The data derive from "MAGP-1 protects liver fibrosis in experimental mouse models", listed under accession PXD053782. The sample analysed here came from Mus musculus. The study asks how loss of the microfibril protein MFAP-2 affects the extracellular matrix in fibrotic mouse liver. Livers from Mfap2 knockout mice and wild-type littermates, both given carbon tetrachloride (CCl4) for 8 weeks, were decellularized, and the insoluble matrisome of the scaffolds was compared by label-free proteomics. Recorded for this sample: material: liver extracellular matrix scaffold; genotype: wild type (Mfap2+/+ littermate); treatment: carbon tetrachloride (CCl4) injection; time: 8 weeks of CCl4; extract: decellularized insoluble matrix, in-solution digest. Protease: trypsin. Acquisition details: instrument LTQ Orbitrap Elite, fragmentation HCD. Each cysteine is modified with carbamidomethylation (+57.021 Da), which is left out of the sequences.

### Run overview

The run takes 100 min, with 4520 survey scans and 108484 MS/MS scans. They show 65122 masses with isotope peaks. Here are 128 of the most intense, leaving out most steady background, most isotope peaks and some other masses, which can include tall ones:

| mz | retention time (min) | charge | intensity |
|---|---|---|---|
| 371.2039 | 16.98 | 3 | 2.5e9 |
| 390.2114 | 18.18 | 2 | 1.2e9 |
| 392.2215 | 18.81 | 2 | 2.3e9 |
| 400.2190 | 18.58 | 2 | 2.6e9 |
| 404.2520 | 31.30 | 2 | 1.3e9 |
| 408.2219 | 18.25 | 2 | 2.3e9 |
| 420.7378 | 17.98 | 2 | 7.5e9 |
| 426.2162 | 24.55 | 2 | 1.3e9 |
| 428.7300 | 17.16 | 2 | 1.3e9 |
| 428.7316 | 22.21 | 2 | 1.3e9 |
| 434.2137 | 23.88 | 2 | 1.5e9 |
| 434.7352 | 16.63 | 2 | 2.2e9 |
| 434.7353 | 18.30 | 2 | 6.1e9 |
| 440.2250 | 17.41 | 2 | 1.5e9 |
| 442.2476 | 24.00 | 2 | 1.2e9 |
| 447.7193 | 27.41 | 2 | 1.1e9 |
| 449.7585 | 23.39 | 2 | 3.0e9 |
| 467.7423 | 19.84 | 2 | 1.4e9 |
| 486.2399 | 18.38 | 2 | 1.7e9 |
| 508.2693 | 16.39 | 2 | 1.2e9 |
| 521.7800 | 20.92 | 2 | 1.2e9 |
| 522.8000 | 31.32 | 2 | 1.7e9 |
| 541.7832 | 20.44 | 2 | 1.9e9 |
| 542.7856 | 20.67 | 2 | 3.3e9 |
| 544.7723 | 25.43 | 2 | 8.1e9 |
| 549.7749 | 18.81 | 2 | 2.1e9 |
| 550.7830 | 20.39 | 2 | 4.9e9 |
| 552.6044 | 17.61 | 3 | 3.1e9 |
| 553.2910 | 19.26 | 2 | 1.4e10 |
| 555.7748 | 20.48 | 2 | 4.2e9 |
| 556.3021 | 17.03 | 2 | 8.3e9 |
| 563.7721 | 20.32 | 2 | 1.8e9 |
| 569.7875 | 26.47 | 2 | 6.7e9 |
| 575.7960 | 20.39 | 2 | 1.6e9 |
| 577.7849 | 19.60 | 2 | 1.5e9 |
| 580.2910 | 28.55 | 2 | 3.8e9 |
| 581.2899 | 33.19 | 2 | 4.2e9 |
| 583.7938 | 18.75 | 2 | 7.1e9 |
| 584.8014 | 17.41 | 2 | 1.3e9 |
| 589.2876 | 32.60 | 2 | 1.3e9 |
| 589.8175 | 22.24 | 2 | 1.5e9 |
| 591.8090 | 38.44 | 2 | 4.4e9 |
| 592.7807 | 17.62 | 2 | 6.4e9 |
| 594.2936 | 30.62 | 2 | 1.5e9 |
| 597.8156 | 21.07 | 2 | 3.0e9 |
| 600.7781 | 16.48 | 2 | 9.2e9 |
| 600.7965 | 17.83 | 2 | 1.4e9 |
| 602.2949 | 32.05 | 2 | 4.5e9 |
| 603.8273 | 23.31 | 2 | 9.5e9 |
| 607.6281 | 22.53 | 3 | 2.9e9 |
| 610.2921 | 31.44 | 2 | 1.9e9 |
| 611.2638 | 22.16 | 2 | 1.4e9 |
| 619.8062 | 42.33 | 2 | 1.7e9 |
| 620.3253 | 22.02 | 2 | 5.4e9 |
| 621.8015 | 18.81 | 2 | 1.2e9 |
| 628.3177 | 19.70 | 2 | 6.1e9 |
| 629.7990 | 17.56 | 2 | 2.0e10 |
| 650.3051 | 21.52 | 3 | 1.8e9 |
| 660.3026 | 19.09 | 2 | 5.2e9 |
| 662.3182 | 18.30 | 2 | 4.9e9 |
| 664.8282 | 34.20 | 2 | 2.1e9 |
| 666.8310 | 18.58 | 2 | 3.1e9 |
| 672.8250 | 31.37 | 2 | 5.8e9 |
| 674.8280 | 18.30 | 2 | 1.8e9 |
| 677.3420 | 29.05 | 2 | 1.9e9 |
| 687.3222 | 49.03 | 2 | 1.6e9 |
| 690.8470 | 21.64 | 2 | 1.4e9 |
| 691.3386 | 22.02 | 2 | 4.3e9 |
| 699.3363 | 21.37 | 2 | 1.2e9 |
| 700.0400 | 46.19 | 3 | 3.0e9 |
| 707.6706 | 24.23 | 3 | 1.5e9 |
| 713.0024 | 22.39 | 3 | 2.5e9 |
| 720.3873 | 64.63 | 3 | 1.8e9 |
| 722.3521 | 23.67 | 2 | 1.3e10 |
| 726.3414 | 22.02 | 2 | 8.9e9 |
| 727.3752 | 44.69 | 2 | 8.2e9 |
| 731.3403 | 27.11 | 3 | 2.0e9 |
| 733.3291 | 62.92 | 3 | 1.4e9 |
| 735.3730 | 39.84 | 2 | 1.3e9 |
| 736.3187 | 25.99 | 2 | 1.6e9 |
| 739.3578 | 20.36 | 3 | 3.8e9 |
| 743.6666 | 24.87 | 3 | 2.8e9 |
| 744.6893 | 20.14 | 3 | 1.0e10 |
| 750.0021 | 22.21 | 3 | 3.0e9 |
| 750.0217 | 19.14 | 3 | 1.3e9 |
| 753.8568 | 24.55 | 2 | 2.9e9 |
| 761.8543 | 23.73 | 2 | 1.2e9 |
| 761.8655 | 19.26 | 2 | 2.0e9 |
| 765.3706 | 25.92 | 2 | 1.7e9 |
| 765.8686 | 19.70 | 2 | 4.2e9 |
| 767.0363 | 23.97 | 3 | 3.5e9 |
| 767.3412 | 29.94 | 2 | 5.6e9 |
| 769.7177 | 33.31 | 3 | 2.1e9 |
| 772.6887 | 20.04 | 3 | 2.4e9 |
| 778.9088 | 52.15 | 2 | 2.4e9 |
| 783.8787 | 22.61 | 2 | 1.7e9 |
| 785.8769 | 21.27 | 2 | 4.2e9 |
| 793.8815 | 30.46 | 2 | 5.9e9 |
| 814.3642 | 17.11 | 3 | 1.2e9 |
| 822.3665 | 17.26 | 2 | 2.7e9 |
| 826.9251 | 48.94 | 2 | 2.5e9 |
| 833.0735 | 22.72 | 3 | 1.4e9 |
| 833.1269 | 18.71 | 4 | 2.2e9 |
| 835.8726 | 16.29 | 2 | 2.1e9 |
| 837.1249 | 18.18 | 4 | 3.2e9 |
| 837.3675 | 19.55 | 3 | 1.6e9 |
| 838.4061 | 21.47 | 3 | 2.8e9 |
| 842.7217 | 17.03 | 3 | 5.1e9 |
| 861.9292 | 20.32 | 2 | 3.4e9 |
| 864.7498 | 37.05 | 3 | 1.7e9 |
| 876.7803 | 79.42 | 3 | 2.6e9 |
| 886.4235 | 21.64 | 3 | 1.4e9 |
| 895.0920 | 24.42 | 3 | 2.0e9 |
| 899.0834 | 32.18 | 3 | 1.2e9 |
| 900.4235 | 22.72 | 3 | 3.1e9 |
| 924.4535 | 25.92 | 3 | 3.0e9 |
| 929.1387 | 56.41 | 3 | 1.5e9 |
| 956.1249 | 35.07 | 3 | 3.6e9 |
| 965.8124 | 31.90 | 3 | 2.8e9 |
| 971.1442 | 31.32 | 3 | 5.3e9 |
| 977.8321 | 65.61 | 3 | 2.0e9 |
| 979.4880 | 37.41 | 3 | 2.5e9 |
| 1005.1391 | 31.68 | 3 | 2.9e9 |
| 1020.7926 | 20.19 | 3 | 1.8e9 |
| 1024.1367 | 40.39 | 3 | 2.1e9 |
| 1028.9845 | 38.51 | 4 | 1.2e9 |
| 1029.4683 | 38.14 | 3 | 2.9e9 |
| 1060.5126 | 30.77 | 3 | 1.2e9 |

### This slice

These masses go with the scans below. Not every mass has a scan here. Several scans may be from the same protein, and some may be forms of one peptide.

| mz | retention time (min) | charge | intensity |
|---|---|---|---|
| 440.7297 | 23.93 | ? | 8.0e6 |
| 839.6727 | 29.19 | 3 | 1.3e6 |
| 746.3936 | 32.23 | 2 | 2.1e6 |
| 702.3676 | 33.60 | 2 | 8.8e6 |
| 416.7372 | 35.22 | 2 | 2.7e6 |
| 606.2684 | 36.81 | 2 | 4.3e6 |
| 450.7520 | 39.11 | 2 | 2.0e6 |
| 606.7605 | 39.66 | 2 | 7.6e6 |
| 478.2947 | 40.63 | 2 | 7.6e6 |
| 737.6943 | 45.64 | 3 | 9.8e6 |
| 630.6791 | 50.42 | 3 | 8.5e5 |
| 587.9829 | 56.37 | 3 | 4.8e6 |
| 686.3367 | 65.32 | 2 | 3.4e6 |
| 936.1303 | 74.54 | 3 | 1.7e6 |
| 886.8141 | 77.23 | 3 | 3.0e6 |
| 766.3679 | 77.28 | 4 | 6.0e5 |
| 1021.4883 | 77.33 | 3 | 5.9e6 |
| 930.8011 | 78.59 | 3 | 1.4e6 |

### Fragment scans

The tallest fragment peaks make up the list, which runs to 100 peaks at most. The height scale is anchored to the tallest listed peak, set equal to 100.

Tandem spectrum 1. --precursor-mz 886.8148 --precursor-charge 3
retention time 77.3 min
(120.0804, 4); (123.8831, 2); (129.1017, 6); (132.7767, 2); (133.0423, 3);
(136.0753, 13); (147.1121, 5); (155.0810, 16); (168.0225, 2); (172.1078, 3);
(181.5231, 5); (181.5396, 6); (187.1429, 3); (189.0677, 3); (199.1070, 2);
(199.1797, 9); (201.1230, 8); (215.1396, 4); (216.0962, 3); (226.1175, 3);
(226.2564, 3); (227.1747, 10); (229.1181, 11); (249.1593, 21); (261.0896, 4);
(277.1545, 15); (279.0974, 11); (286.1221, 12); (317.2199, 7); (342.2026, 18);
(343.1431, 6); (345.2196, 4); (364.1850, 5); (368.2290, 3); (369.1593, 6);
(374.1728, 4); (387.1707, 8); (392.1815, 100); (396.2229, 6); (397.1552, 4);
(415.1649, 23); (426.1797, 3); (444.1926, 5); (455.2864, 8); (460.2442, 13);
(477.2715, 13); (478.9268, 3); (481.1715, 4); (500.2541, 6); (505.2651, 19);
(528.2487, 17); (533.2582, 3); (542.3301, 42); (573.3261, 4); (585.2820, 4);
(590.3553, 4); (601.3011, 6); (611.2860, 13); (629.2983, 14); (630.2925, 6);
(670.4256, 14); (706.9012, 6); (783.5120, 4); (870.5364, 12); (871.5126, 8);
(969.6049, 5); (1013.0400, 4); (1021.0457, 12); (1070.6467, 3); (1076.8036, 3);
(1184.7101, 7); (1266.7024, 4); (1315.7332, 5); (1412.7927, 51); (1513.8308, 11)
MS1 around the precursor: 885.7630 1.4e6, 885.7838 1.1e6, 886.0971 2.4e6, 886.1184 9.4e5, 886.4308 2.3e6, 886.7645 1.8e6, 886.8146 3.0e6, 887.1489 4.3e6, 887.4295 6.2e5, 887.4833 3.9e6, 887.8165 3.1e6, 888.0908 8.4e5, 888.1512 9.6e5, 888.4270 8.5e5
What each peak is: y1 = 147.1121 | y3 = 317.2199 | y5 = 542.3301 | y6 = 670.4256 | y7 = 783.5120 | y8 = 870.5364 | y9 = 969.6049 | y10 = 1070.6467 | y11 = 1184.7101 | y12 = 1315.7332 | y13 = 1412.7927 | y13++ = 706.9012 | y14 = 1513.8308 | y19++ = 1021.0457 | b2 = 277.1545 | b3 = 392.1815 | b4 = 505.2651 | y1-H2O = 129.1017 | b3-H2O = 374.1728 | a2 = 249.1593 | a3 = 364.1850 | a4 = 477.2715 | internal PG = 155.0810 | internal LT-CO = 187.1429 | internal GM = 189.0677 | internal TP = 199.1070 | internal LL-CO = 199.1797 | internal TV = 201.1230 | internal LT = 215.1396 | internal NT = 216.0962 | internal PQ = 226.1175 | internal LL = 227.1747 | internal DL = 229.1181 | internal ME = 261.0896 | internal YD = 279.0974 | internal PGM = 286.1221 | internal DLL = 342.2026 | internal PMN = 343.1431 | internal PQGI = 396.2229 | internal PGME = 415.1649 | internal TPMN = 444.1926 | internal PGMEL = 528.2487 | internal PGMELT = 629.2983 | internal PMNTVS = 630.2925 | imm(Y) = 136.0753
Candidate: LYDLLPGMELTPMNTVSLKPQGIK
Confidence: high
Also possible: -
From: APOBEC1 complementation factor (A1cf, Q5YD48)

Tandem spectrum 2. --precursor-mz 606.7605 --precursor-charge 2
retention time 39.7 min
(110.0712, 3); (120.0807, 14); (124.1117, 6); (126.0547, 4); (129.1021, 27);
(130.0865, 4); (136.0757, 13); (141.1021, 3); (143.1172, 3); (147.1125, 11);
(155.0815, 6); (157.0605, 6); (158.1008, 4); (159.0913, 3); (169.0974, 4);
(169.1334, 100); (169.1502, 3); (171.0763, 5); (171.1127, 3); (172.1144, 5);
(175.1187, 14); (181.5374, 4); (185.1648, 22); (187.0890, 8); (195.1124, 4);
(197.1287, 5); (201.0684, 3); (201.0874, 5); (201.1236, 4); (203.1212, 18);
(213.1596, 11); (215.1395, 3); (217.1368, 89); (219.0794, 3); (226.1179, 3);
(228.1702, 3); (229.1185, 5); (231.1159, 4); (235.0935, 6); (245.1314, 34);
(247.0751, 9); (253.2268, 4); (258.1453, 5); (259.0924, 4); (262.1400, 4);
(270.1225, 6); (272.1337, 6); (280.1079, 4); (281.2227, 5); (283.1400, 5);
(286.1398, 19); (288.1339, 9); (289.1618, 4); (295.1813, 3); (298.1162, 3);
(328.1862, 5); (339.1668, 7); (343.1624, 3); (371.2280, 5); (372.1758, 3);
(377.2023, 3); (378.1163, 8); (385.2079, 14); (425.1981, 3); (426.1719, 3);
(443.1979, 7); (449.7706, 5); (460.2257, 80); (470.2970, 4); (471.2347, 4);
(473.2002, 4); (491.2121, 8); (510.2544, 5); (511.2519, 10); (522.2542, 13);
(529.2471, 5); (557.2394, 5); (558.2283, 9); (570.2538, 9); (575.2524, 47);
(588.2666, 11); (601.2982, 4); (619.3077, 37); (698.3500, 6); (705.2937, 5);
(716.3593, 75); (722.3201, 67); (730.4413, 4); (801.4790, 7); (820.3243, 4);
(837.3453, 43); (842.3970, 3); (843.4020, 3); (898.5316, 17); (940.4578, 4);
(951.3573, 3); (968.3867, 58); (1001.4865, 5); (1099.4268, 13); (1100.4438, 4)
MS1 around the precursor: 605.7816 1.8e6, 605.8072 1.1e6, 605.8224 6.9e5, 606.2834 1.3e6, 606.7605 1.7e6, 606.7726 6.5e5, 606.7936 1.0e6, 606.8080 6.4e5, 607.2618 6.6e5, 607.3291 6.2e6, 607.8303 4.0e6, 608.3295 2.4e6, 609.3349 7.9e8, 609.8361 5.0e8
What each peak is: y1 = 175.1187 | y2 = 289.1618 | y4 = 460.2257 | y5 = 575.2524 | y6 = 722.3201 | y7 = 837.3453 | y8 = 968.3867 | y9 = 1099.4268 | b2 = 245.1314 | y2-NH3 = 272.1337 | y4-NH3 = 443.1979 | y5-NH3 = 558.2283 | y6-NH3 = 705.2937 | y7-NH3 = 820.3243 | y8-NH3 = 951.3573 | a2 = 217.1368 | internal MD-CO = 219.0794 | internal MD = 247.0751 | internal MMD = 378.1163 | imm(F) = 120.0807
Candidate: LMMDFN[Deamidated]GNNR
Confidence: high
Also possible: -
From: APOBEC1 complementation factor (A1cf, Q5YD48)

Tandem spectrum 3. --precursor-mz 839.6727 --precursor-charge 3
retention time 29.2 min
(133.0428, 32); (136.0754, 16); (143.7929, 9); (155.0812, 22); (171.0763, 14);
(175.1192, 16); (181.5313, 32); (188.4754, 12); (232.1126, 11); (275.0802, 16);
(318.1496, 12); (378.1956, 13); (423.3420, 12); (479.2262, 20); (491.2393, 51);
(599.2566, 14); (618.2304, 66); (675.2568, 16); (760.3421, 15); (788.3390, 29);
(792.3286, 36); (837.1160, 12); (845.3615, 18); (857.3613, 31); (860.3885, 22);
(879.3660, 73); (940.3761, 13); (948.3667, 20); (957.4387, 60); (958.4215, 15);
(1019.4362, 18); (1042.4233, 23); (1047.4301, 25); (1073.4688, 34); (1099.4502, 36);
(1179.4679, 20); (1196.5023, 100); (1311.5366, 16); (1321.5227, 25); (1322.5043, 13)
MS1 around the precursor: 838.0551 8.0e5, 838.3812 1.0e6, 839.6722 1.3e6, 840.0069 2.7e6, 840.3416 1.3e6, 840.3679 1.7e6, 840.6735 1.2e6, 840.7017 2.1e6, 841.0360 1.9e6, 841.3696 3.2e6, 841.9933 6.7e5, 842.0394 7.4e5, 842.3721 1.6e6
What each peak is: y1 = 175.1192 | y4 = 491.2393 | y7 = 792.3286 | y8 = 879.3660 | y9 = 1042.4233 | y10 = 1099.4502 | y11 = 1196.5023 | b5 = 618.2304 | b6 = 675.2568 | b7 = 788.3390 | b8 = 948.3667 | b9 = 1047.4301 | b11 = 1321.5227 | y11-NH3 = 1179.4679 | a7 = 760.3421 | a9 = 1019.4362 | internal PG = 155.0812 | internal CN = 275.0802 | imm(C(cam)) = 133.0428 | imm(Y) = 136.0754
Candidate: GRCEN[Deamidated]GLCVCNPGYSGEDCGVR
Confidence: fairly high
Also possible: -
From: Tenascin XB (Tnxb, A0A5F8MPH8)

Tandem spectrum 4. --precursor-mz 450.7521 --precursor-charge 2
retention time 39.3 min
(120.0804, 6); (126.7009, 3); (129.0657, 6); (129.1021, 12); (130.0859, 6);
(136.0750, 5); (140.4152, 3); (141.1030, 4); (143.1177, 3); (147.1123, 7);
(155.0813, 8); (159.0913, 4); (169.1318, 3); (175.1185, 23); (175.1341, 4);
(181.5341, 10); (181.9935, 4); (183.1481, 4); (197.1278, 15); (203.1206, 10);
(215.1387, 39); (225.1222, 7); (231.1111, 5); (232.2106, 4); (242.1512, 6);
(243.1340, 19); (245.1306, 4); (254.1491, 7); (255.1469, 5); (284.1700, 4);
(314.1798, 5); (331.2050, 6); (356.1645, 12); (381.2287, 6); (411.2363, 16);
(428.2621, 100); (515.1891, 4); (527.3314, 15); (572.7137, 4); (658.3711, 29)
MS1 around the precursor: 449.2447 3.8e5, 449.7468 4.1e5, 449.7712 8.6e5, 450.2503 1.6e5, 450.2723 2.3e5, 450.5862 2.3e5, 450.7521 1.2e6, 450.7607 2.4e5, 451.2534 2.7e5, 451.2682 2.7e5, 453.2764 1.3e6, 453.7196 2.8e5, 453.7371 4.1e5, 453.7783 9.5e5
What each peak is: y1 = 175.1185 | y3 = 331.2050 | y4 = 428.2621 | y5 = 527.3314 | y6 = 658.3711 | b2 = 243.1340 | y3-NH3 = 314.1798 | y4-NH3 = 411.2363 | b2-H2O = 225.1222 | b3-H2O = 356.1645 | a2 = 215.1387 | internal PG = 155.0813 | internal VP-CO = 169.1318 | internal VP = 197.1278 | internal LM = 245.1306 | internal VPG = 254.1491
Candidate: ELMVPGVR
Confidence: high
Also possible: -
From: Tenascin XB (Tnxb, A0A5F8MPH8)

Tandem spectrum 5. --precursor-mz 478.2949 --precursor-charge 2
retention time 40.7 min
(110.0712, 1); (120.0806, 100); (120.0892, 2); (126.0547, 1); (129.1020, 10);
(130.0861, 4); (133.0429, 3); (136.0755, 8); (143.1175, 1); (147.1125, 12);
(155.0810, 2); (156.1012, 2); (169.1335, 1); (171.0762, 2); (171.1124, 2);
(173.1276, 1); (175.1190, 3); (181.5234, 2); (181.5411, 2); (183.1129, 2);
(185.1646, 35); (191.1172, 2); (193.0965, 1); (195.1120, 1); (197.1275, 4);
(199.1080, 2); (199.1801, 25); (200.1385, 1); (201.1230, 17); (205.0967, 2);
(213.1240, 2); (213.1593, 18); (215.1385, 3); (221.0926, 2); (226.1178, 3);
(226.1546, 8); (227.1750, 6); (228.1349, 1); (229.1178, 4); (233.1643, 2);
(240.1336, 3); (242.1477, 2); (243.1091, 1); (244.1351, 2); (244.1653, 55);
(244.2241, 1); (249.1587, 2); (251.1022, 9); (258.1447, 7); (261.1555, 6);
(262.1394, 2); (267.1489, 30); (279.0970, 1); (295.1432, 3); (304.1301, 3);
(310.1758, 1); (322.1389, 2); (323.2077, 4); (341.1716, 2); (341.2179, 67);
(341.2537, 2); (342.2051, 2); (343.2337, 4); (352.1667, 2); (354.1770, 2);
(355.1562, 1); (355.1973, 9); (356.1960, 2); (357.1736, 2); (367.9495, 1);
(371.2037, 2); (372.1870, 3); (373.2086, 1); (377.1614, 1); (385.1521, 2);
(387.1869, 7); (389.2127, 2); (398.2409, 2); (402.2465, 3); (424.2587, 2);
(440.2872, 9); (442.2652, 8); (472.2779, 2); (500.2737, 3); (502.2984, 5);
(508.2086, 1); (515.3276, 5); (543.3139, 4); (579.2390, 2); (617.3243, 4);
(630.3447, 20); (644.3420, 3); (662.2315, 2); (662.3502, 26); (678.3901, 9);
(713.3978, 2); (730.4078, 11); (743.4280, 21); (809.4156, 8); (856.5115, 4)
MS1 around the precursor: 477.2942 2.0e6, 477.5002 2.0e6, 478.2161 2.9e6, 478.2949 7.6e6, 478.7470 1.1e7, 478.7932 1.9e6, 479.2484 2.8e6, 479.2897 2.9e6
What each peak is: y1 = 147.1125 | y2 = 244.1653 | y3 = 373.2086 | y5 = 543.3139 | y6 = 630.3447 | y7 = 743.4280 | y8 = 856.5115 | b2 = 213.1593 | y1-H2O = 129.1020 | y1-NH3 = 130.0861 | y2-H2O = 226.1546 | y3-H2O = 355.1973 | a2 = 185.1646 | internal ISG-H2O = 240.1336 | internal ISG = 258.1447 | internal SGLE = 387.1869
Candidate: VLISGLEPK
Confidence: high
Also possible: -
From: Tenascin XB (Tnxb, A0A5F8MPH8)
Likely also present: FFGYTPPK [z=2] - b2 = 295.1432 | y3 = 341.2179 | b3 = 352.1667 | y4 = 442.2652 | y6 = 662.3502 | y7 = 809.4156

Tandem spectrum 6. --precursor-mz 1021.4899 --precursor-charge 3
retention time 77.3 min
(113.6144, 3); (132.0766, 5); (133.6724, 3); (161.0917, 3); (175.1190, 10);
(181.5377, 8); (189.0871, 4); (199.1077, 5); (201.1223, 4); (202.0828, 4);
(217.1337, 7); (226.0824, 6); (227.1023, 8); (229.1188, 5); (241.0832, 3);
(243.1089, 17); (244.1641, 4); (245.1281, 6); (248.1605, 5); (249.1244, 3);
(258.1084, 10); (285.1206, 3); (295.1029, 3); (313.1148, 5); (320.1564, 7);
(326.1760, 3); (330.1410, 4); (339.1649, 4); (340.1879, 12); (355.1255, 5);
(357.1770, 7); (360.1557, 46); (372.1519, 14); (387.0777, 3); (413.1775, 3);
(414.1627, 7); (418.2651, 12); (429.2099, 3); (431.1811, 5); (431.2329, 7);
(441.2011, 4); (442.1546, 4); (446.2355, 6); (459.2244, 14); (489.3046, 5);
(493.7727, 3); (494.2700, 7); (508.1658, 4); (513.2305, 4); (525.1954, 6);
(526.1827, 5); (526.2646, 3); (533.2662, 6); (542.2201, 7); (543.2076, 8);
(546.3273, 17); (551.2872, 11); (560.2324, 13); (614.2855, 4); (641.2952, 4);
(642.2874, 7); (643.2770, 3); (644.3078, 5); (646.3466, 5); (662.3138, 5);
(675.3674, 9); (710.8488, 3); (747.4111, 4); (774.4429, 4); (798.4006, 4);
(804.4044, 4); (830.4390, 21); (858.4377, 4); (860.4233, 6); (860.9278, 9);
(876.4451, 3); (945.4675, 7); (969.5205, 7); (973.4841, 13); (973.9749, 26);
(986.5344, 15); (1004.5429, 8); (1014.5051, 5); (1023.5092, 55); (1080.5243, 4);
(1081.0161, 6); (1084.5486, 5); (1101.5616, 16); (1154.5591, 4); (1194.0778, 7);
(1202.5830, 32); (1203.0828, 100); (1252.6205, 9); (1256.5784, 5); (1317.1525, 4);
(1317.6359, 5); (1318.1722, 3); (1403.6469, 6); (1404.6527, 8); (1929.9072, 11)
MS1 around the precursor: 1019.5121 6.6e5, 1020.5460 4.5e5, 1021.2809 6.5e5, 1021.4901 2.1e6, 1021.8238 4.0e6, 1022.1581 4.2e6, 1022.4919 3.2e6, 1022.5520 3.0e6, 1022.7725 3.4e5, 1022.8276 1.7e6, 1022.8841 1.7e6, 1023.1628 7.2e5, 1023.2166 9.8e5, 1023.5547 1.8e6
What each peak is: y1 = 175.1190 | y4 = 446.2355 | y5 = 533.2662 | y6 = 646.3466 | y8 = 830.4390 | y9 = 986.5344 | y9++ = 493.7727 | y10 = 1101.5616 | y10++ = 551.2872 | y13++ = 710.8488 | y15++ = 860.4233 | y17++ = 973.4841 | y19++ = 1080.5243 | y21++ = 1202.5830 | b2 = 189.0871 | b4 = 431.1811 | b5 = 560.2324 | y2-NH3 = 245.1281 | y4-NH3 = 429.2099 | y9-NH3 = 969.5205 | y10-NH3 = 1084.5486 | y12-NH3 = 1256.5784 | y13-NH3 = 1403.6469 | y18-NH3++ = 1014.5051 | y21-NH3++ = 1194.0778 | b3-H2O = 285.1206 | b4-H2O = 413.1775 | b4-NH3 = 414.1627 | b5-H2O = 542.2201 | b5-NH3 = 543.2076 | b6-H2O = 641.2952 | a2 = 161.0917 | internal SNQ = 330.1410 | internal QEV-H2O = 339.1649 | internal PEL = 340.1879 | internal QEV = 357.1770 | internal PFD = 360.1557 | internal NQE = 372.1519 | internal DVPE = 441.2011 | internal VPFD = 459.2244 | internal PELW = 526.2646 | y15++ isotope = 860.9278 | y13-NH3 isotope = 1404.6527
Candidate: TSNQEVPFDVPELWFGDDRPSLSPSSR
Confidence: high
Also possible: -
From: Leucine-rich PPR motif-containing protein, mitochondrial (Lrpprc, Q6PB66)

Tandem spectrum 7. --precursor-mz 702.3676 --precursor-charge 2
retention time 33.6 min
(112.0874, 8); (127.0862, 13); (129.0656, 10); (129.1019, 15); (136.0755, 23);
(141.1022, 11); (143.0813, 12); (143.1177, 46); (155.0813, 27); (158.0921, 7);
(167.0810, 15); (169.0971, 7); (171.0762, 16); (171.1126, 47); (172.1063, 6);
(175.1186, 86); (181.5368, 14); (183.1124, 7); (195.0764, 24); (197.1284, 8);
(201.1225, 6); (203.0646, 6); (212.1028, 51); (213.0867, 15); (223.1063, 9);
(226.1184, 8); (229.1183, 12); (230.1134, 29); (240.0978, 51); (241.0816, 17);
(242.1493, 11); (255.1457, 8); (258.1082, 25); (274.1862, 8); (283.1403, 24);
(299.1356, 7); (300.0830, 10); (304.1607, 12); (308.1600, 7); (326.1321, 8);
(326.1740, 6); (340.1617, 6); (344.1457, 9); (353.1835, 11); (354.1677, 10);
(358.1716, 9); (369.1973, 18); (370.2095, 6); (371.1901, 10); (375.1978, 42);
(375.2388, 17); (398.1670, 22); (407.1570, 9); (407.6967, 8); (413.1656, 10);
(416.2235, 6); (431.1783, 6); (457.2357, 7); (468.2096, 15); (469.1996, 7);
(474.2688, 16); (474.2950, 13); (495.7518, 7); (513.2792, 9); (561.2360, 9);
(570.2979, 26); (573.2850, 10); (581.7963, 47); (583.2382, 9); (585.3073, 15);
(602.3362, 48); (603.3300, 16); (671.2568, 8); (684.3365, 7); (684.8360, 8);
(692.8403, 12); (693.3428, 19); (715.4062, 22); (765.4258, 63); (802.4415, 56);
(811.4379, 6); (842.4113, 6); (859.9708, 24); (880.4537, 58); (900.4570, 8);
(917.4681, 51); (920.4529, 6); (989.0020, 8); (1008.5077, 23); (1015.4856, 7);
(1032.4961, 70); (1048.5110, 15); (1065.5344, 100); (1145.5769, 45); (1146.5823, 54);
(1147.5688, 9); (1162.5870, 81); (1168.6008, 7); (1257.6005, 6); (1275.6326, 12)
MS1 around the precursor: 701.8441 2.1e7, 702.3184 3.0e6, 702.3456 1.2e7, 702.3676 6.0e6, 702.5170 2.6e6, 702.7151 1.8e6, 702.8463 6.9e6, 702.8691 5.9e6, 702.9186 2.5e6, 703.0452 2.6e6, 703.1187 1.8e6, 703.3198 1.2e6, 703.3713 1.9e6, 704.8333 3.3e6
What each peak is: y1 = 175.1186 | y2 = 274.1862 | y3 = 375.2388 | y6 = 765.4258 | y7 = 880.4537 | y8 = 1008.5077 | y9 = 1065.5344 | y10 = 1162.5870 | y10++ = 581.7963 | b2 = 171.1126 | b3 = 242.1493 | y1-NH3 = 158.0921 | y8-H2O++ = 495.7518 | y9-NH3 = 1048.5110 | y10-NH3++ = 573.2850 | a2 = 143.1177 | internal APG = 226.1184 | internal PGQ = 283.1403 | internal PGQD = 398.1670 | internal QDY = 407.1570 | imm(R-NH3) = 112.0874 | imm(Y) = 136.0755
Candidate: GLAPGQDYQVTVR
Confidence: high
Also possible: -
From: Tenascin XB (Tnxb, A0A5F8MPH8)

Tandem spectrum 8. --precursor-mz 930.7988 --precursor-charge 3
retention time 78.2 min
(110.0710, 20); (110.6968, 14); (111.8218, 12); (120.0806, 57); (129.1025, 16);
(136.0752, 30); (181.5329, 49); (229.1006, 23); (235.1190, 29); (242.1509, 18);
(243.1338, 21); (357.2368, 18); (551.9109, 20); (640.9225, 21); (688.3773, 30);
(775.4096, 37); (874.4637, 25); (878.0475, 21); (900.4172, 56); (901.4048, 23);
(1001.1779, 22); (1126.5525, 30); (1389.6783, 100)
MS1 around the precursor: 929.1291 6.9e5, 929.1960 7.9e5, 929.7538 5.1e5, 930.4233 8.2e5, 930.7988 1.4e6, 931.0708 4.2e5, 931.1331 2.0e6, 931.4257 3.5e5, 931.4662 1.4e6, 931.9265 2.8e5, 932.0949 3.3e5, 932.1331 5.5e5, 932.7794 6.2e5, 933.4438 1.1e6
What each peak is: y6 = 688.3773 | y7 = 775.4096 | y8 = 874.4637 | y13 = 1389.6783 | b9 = 900.4172 | internal PM = 229.1006 | internal IQ = 242.1509 | internal EI = 243.1338 | imm(F) = 120.0806 | imm(Y) = 136.0752
Candidate: APGPVDAYEIQFIPMTEGVSPPFTAR
Confidence: low
Also possible: -
From: Tenascin XB (Tnxb, A0A5F8MPH8), if the peptide is right

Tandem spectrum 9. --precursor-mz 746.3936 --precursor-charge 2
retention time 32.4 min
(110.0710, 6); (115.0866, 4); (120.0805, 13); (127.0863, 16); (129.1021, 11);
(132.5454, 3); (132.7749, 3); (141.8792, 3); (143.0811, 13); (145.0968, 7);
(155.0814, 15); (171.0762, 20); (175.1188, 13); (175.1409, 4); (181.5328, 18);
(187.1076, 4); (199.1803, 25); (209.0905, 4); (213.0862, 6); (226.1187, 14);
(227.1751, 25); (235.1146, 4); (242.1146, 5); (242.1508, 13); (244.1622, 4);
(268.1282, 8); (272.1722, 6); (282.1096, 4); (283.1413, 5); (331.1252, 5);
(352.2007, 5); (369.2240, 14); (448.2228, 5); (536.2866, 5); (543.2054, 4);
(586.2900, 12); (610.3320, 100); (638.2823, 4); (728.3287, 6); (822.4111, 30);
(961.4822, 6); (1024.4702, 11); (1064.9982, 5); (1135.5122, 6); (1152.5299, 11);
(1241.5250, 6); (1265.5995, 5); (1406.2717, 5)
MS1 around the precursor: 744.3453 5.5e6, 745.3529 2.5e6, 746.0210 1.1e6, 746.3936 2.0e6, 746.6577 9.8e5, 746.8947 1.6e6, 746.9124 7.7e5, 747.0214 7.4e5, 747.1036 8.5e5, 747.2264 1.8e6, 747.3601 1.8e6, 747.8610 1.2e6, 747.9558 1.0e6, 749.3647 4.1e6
What each peak is: y1 = 175.1188 | y2 = 272.1722 | y3 = 369.2240 | y6 = 610.3320 | y8 = 822.4111 | y10 = 1024.4702 | y11 = 1152.5299 | b2 = 227.1751 | y3-NH3 = 352.2007 | y11-NH3 = 1135.5122 | a2 = 199.1803 | internal PG-CO = 127.0863 | internal PG = 155.0814 | internal DP = 213.0862 | internal PGS = 242.1146 | internal IQ = 242.1508 | internal QSD = 331.1252
Candidate: ILIQSDPDPGSPPR
Confidence: high
Also possible: -
From: Tenascin XB (Tnxb, A0A5F8MPH8)

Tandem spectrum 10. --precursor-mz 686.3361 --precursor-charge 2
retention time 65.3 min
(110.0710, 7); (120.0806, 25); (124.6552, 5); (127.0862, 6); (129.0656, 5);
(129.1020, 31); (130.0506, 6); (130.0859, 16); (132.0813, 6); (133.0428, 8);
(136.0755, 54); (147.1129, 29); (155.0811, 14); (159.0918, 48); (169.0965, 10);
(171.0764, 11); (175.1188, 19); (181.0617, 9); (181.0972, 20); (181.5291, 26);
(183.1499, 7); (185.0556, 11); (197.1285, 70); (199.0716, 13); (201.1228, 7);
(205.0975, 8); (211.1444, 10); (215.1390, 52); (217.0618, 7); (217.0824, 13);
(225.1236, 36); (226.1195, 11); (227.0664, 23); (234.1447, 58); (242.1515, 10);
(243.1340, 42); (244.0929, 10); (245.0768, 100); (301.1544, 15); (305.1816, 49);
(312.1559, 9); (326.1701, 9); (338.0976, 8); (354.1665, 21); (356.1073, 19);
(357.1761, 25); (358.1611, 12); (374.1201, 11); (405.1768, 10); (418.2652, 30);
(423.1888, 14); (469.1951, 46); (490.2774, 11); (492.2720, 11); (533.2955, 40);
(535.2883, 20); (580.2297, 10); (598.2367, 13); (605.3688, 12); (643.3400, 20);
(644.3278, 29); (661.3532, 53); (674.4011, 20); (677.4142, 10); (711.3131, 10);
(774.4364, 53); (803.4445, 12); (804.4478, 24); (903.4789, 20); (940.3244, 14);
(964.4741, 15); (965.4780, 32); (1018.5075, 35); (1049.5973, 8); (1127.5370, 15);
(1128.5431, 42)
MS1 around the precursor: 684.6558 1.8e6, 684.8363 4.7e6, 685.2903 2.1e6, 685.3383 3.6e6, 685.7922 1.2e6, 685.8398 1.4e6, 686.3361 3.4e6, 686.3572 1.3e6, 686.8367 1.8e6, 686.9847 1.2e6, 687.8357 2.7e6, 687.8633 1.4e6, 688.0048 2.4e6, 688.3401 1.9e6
What each peak is: y1 = 147.1129 | y2 = 234.1447 | y3 = 305.1816 | y4 = 418.2652 | y5 = 533.2955 | y6 = 661.3532 | y7 = 774.4364 | y8 = 903.4789 | y9 = 1018.5075 | b2 = 225.1236 | b3 = 354.1665 | b4 = 469.1951 | b5 = 598.2367 | b6 = 711.3131 | y1-H2O = 129.1020 | y1-NH3 = 130.0859 | y6-H2O = 643.3400 | y6-NH3 = 644.3278 | b5-H2O = 580.2297 | a2 = 197.1285 | a3 = 326.1701 | internal EDE-H2O = 356.1073 | internal LQD = 357.1761 | internal LED = 358.1611 | internal EDE = 374.1201
Candidate: [Gln->pyro-Glu]-QLEDELQDLASK
Confidence: high
Also possible: -
From: Serine/threonine-protein kinase MRCK beta (Cdc42bpb, Q7TT50)

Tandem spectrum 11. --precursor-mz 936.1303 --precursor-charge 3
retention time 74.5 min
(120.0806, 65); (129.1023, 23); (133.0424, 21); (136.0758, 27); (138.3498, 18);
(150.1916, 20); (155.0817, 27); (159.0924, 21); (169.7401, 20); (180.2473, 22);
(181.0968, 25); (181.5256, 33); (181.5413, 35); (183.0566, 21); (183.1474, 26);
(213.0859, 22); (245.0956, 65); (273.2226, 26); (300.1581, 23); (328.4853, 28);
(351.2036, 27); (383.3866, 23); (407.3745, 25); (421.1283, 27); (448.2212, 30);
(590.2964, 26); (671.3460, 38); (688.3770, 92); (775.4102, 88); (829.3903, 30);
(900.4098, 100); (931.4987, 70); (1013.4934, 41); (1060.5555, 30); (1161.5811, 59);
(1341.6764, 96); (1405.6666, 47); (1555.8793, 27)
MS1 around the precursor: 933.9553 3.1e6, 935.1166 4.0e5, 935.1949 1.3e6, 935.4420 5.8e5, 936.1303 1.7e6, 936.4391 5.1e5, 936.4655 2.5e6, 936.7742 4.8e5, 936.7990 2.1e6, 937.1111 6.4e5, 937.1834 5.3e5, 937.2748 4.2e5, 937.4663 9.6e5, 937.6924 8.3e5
What each peak is: y6 = 688.3770 | y7 = 775.4102 | y9 = 931.4987 | y11 = 1161.5811 | y13 = 1405.6666 | b9 = 900.4098 | b10 = 1013.4934 | y6-NH3 = 671.3460 | y13-CH4SO = 1341.6764 | b7-H2O = 590.2964 | internal PG = 155.0817 | internal PM[Oxidation] = 245.0956 | internal PGPV = 351.2036 | imm(F) = 120.0806 | imm(Y) = 136.0758
Candidate: APGPVDAYEIQFIPM[Oxidation]TEGVSPPFTAR
Confidence: fairly high
Also possible: -
From: Tenascin XB (Tnxb, A0A5F8MPH8)

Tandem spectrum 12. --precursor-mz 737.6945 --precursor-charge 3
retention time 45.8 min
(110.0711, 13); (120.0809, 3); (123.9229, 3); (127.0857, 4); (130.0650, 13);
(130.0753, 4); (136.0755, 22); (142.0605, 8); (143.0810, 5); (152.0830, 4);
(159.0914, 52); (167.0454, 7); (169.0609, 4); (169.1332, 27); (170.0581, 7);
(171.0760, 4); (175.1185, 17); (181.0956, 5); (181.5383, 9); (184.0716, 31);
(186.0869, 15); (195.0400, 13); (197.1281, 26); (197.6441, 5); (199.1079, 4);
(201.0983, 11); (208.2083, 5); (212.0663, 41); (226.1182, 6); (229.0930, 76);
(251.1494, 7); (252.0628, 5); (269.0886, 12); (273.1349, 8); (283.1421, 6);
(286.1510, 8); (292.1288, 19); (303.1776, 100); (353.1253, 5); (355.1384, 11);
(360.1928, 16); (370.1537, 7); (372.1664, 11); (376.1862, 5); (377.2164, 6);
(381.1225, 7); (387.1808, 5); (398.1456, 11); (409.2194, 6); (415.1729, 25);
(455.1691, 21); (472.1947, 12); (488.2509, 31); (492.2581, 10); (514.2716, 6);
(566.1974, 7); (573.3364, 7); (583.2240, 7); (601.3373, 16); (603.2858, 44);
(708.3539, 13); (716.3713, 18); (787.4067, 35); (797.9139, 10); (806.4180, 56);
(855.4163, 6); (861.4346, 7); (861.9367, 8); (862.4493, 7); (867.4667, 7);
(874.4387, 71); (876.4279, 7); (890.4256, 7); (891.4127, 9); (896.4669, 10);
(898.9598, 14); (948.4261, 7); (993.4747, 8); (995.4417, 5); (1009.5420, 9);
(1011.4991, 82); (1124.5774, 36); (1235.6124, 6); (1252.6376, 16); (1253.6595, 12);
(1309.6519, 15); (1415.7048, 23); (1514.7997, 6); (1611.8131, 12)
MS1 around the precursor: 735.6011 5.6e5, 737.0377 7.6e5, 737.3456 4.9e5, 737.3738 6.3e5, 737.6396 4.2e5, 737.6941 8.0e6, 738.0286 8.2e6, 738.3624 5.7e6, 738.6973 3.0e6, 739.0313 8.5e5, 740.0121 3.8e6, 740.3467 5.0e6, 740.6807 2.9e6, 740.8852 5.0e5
What each peak is: y1 = 175.1185 | y2 = 303.1776 | y5 = 603.2858 | y6 = 716.3713 | y7 = 787.4067 | y8 = 874.4387 | y9 = 1011.4991 | y10 = 1124.5774 | y11 = 1252.6376 | y12 = 1415.7048 | y12++ = 708.3539 | y14 = 1611.8131 | y14++ = 806.4180 | y16++ = 898.9598 | b2 = 229.0930 | b3 = 415.1729 | b4 = 472.1947 | y2-NH3 = 286.1510 | y11-NH3 = 1235.6124 | y15-H2O++ = 861.4346 | y15-NH3++ = 861.9367 | b2-NH3 = 212.0663 | b3-NH3 = 398.1456 | b4-NH3 = 455.1691 | b5-NH3 = 583.2240 | a2 = 201.0983 | a3 = 387.1808 | internal PV-CO = 169.1332 | internal GQ = 186.0869 | internal PV = 197.1281 | internal QP = 226.1182 | internal LH = 251.1494 | internal GQP = 283.1421 | internal YQ = 292.1288 | internal PVY = 360.1928 | internal WGQ = 372.1664 | internal LHSA = 409.2194 | internal QPVY = 488.2509 | internal PVYQL = 601.3373 | imm(H) = 110.0711 | imm(Y) = 136.0755 | imm(W) = 159.0914
Candidate: NNWGQPVYQLHSAIGQDQR
Confidence: high
Also possible: -
From: APOBEC1 complementation factor (A1cf, Q5YD48)

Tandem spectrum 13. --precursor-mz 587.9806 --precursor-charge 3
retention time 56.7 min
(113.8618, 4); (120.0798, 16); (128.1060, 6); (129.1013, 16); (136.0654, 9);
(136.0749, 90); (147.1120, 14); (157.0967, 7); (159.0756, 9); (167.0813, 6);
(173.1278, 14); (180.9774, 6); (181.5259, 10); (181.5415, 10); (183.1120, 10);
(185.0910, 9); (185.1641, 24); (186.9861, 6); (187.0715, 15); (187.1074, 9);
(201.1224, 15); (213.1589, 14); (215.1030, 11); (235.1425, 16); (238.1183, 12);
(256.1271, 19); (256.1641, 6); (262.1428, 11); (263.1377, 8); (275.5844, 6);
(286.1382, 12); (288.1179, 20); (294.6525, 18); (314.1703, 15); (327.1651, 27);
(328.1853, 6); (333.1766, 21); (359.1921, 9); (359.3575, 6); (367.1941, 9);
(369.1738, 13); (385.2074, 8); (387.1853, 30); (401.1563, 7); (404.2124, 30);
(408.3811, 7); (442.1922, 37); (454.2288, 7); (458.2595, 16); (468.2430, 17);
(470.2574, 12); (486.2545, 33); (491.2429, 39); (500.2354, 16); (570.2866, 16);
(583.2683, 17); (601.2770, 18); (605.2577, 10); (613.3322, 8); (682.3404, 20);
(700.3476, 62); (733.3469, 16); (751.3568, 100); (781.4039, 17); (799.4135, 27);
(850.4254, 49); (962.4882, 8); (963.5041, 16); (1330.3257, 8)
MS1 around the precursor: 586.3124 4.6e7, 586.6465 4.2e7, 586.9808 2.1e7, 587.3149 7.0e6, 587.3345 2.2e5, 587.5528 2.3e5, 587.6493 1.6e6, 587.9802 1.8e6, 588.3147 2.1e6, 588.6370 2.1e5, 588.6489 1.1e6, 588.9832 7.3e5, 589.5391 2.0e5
What each peak is: y1 = 147.1120 | y3 = 333.1766 | y4 = 404.2124 | y5 = 491.2429 | y6++ = 294.6525 | y7 = 751.3568 | y8 = 850.4254 | y9 = 963.5041 | y15++ = 781.4039 | b2 = 201.1224 | b4 = 387.1853 | b5 = 486.2545 | b7 = 700.3476 | b8 = 799.4135 | y1-H2O = 129.1013 | y6-H2O = 570.2866 | y6-NH3++ = 286.1382 | y7-H2O = 733.3469 | b2-H2O = 183.1120 | b4-H2O = 369.1738 | b5-H2O = 468.2430 | b7-H2O = 682.3404 | a2 = 173.1278 | a4 = 359.1921 | a5 = 458.2595 | internal GV = 157.0967 | internal SA = 159.0756 | internal PS-H2O = 167.0813 | internal PS = 185.0910 | internal VI-CO = 185.1641 | internal EG = 187.0715 | internal VD-CO = 187.1074 | internal VI = 213.1589 | internal VD = 215.1030 | internal VY-CO = 235.1425 | internal PSA-H2O = 238.1183 | internal PSA = 256.1271 | internal GVV = 256.1641 | internal VY = 263.1377 | internal TEG = 288.1179 | internal VVD = 314.1703 | internal PSAA = 327.1651 | internal DVI = 328.1853 | internal EGVV = 385.2074 | internal PSAAD = 442.1922 | imm(Y) = 136.0749
Candidate: VTEGVVDVIVYPSAADK
Confidence: high
Also possible: -
From: APOBEC1 complementation factor (A1cf, Q5YD48)

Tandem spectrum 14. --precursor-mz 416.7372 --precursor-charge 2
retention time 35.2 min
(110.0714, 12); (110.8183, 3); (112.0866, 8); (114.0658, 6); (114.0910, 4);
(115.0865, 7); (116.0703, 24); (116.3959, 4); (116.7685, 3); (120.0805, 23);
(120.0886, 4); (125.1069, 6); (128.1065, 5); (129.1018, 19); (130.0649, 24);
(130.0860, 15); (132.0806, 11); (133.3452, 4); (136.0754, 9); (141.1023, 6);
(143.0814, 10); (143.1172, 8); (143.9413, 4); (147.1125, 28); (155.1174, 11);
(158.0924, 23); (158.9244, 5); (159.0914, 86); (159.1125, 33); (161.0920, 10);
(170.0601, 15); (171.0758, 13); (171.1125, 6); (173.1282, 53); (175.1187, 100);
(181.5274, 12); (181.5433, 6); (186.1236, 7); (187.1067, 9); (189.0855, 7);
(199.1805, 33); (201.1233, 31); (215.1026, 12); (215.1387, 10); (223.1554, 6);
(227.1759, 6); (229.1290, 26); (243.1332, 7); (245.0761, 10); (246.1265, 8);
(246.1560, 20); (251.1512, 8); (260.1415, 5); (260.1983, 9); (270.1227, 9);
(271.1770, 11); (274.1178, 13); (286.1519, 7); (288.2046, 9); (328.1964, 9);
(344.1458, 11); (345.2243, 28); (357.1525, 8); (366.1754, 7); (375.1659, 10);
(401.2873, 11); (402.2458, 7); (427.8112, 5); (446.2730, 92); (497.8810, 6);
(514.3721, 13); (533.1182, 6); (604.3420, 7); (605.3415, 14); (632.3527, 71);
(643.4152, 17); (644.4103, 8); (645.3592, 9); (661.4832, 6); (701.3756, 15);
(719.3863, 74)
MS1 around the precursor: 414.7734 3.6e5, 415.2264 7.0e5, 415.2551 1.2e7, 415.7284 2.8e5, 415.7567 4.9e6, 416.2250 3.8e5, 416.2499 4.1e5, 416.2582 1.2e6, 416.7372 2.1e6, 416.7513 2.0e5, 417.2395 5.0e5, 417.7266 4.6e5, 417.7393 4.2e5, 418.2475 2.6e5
What each peak is: y1 = 175.1187 | y2 = 246.1560 | y3 = 345.2243 | y4 = 446.2730 | y5 = 632.3527 | y6 = 719.3863 | b2 = 201.1233 | y1-NH3 = 158.0924 | y2-NH3 = 229.1290 | y3-NH3 = 328.1964 | y6-H2O = 701.3756 | a2 = 173.1282 | internal VA-CO = 143.1172 | internal VA = 171.1125 | internal SW = 274.1178 | internal SWT-H2O = 357.1525 | internal SWT = 375.1659 | imm(R-NH3) = 112.0866 | imm(W) = 159.0914
Candidate: LSWTVAR
Confidence: high
Also possible: -
From: Tenascin XB (Tnxb, A0A5F8MPH8)

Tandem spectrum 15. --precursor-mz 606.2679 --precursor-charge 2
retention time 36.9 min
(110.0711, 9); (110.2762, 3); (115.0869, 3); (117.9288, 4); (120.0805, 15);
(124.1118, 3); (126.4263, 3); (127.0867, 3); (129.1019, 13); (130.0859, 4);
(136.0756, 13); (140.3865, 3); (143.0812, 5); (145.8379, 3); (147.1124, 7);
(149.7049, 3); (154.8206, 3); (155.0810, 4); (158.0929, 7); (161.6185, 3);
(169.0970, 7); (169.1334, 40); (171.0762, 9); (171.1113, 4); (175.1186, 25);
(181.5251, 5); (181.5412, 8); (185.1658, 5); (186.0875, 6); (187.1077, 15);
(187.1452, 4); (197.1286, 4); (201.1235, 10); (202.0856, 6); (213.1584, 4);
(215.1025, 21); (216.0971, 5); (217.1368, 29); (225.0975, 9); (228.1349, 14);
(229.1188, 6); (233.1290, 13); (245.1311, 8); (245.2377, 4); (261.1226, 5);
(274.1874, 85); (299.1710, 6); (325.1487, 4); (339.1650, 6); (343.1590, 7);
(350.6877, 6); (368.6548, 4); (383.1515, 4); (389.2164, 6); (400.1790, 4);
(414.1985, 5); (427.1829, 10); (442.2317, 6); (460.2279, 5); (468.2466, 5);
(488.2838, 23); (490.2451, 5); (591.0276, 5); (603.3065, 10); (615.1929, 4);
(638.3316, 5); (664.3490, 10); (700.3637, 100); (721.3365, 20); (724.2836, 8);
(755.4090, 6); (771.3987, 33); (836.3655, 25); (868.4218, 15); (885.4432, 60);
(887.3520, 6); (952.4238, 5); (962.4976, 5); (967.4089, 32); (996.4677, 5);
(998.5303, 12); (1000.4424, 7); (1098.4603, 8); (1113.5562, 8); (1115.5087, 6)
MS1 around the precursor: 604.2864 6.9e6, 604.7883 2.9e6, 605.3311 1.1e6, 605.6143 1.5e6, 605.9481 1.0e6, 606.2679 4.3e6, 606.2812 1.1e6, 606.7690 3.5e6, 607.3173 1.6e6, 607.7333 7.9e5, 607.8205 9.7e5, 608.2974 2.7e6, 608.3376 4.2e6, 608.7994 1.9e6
Compared with scan 2, this peptide measures about 0.99 Da lighter. The peaks in common include that scan's b2, y1 and y4. Shifted by that mass: scan 2's y6 to 721.3365, y7 to 836.3655, y8 to 967.4089, y9 to 1098.4603.
What each peak is: y1 = 175.1186 | y4 = 460.2279 | y6 = 721.3365 | y7 = 836.3655 | y8 = 967.4089 | y9 = 1098.4603 | b2 = 245.1311 | y1-NH3 = 158.0929 | a2 = 217.1368 | imm(F) = 120.0805
Candidate: LMMDFNGNNR
Confidence: high
Also possible: -
From: APOBEC1 complementation factor (A1cf, Q5YD48)

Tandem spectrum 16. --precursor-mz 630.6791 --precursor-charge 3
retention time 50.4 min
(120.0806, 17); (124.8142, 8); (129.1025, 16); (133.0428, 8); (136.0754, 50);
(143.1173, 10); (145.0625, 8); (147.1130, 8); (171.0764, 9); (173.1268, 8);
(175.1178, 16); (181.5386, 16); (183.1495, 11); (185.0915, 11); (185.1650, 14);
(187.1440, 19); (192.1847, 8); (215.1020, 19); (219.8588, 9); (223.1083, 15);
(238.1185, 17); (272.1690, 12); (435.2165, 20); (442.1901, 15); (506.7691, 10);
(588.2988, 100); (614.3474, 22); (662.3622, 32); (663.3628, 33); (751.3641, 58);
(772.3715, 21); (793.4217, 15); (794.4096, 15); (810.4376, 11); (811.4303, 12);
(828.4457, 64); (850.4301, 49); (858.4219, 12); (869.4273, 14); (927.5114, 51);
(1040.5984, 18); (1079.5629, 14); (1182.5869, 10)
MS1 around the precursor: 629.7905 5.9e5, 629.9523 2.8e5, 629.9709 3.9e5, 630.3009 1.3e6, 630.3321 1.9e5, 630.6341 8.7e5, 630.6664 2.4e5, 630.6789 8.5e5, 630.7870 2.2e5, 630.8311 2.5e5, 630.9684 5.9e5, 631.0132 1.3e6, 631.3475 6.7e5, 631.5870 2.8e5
Relative to scan 13, the neutral mass is about 128.10 Da heavier. Shared peaks include scan 13's y1, y7 and y8. Shifted by that mass: scan 13's b5 to 614.3474 (b6 here), b7 to 828.4457 (b8 here), b8 to 927.5114 (b9 here).
What each peak is: y1 = 147.1130 | y6 = 588.2988 | y7 = 751.3641 | y8 = 850.4301 | b6 = 614.3474 | b8 = 828.4457 | b9 = 927.5114 | b10 = 1040.5984 | y1-H2O = 129.1025 | b8-H2O = 810.4376 | internal PS = 185.0915 | internal VD = 215.1020 | internal PSAAD = 442.1901 | imm(Y) = 136.0754
Candidate: KVTEGVVDVIVYPSAADK
Confidence: fairly high
Also possible: -
From: APOBEC1 complementation factor (A1cf, Q5YD48)

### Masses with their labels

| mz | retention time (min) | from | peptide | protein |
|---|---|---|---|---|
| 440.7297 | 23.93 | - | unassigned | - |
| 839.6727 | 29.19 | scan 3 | GRCEN[Deamidated]GLCVCNPGYSGEDCGVR | Tnxb |
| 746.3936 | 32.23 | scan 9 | ILIQSDPDPGSPPR | Tnxb |
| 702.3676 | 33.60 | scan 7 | GLAPGQDYQVTVR | Tnxb |
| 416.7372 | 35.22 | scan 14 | LSWTVAR | Tnxb |
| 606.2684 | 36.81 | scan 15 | LMMDFNGNNR | A1cf |
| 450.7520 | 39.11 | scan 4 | ELMVPGVR | Tnxb |
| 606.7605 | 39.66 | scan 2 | LMMDFN[Deamidated]GNNR | A1cf |
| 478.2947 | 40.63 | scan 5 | VLISGLEPK | Tnxb |
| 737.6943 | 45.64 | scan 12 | NNWGQPVYQLHSAIGQDQR | A1cf |
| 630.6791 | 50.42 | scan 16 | KVTEGVVDVIVYPSAADK | A1cf |
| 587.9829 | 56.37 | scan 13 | VTEGVVDVIVYPSAADK | A1cf |
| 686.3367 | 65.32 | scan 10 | [Gln->pyro-Glu]-QLEDELQDLASK | Cdc42bpb |
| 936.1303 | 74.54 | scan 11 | APGPVDAYEIQFIPM[Oxidation]TEGVSPPFTAR | Tnxb |
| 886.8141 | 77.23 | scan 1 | LYDLLPGMELTPMNTVSLKPQGIK | A1cf |
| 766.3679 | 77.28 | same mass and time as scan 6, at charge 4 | TSNQEVPFDVPELWFGDDRPSLSPSSR | Lrpprc |
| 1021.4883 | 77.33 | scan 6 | TSNQEVPFDVPELWFGDDRPSLSPSSR | Lrpprc |
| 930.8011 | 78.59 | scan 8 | APGPVDAYEIQFIPMTEGVSPPFTAR (uncertain) | Tnxb, if the peptide is right |

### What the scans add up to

- Scans 1, 2, 12, 13, 15 and 16: 5 peptides of APOBEC1 complementation factor (A1cf, Q5YD48). These scans cover residues 87-96, 158-175, 422-445 and 458-476 of its 595 residues.
- Scans 3, 4, 5, 7, 9, 11 and 14: 7 peptides of Tenascin XB (Tnxb, A0A5F8MPH8). These scans cover residues 275-296, 759-784, 796-808, 1376-1389, 1502-1508, 3721-3729 and 3820-3827 of its 4356 residues. Scan 8 may belong here too.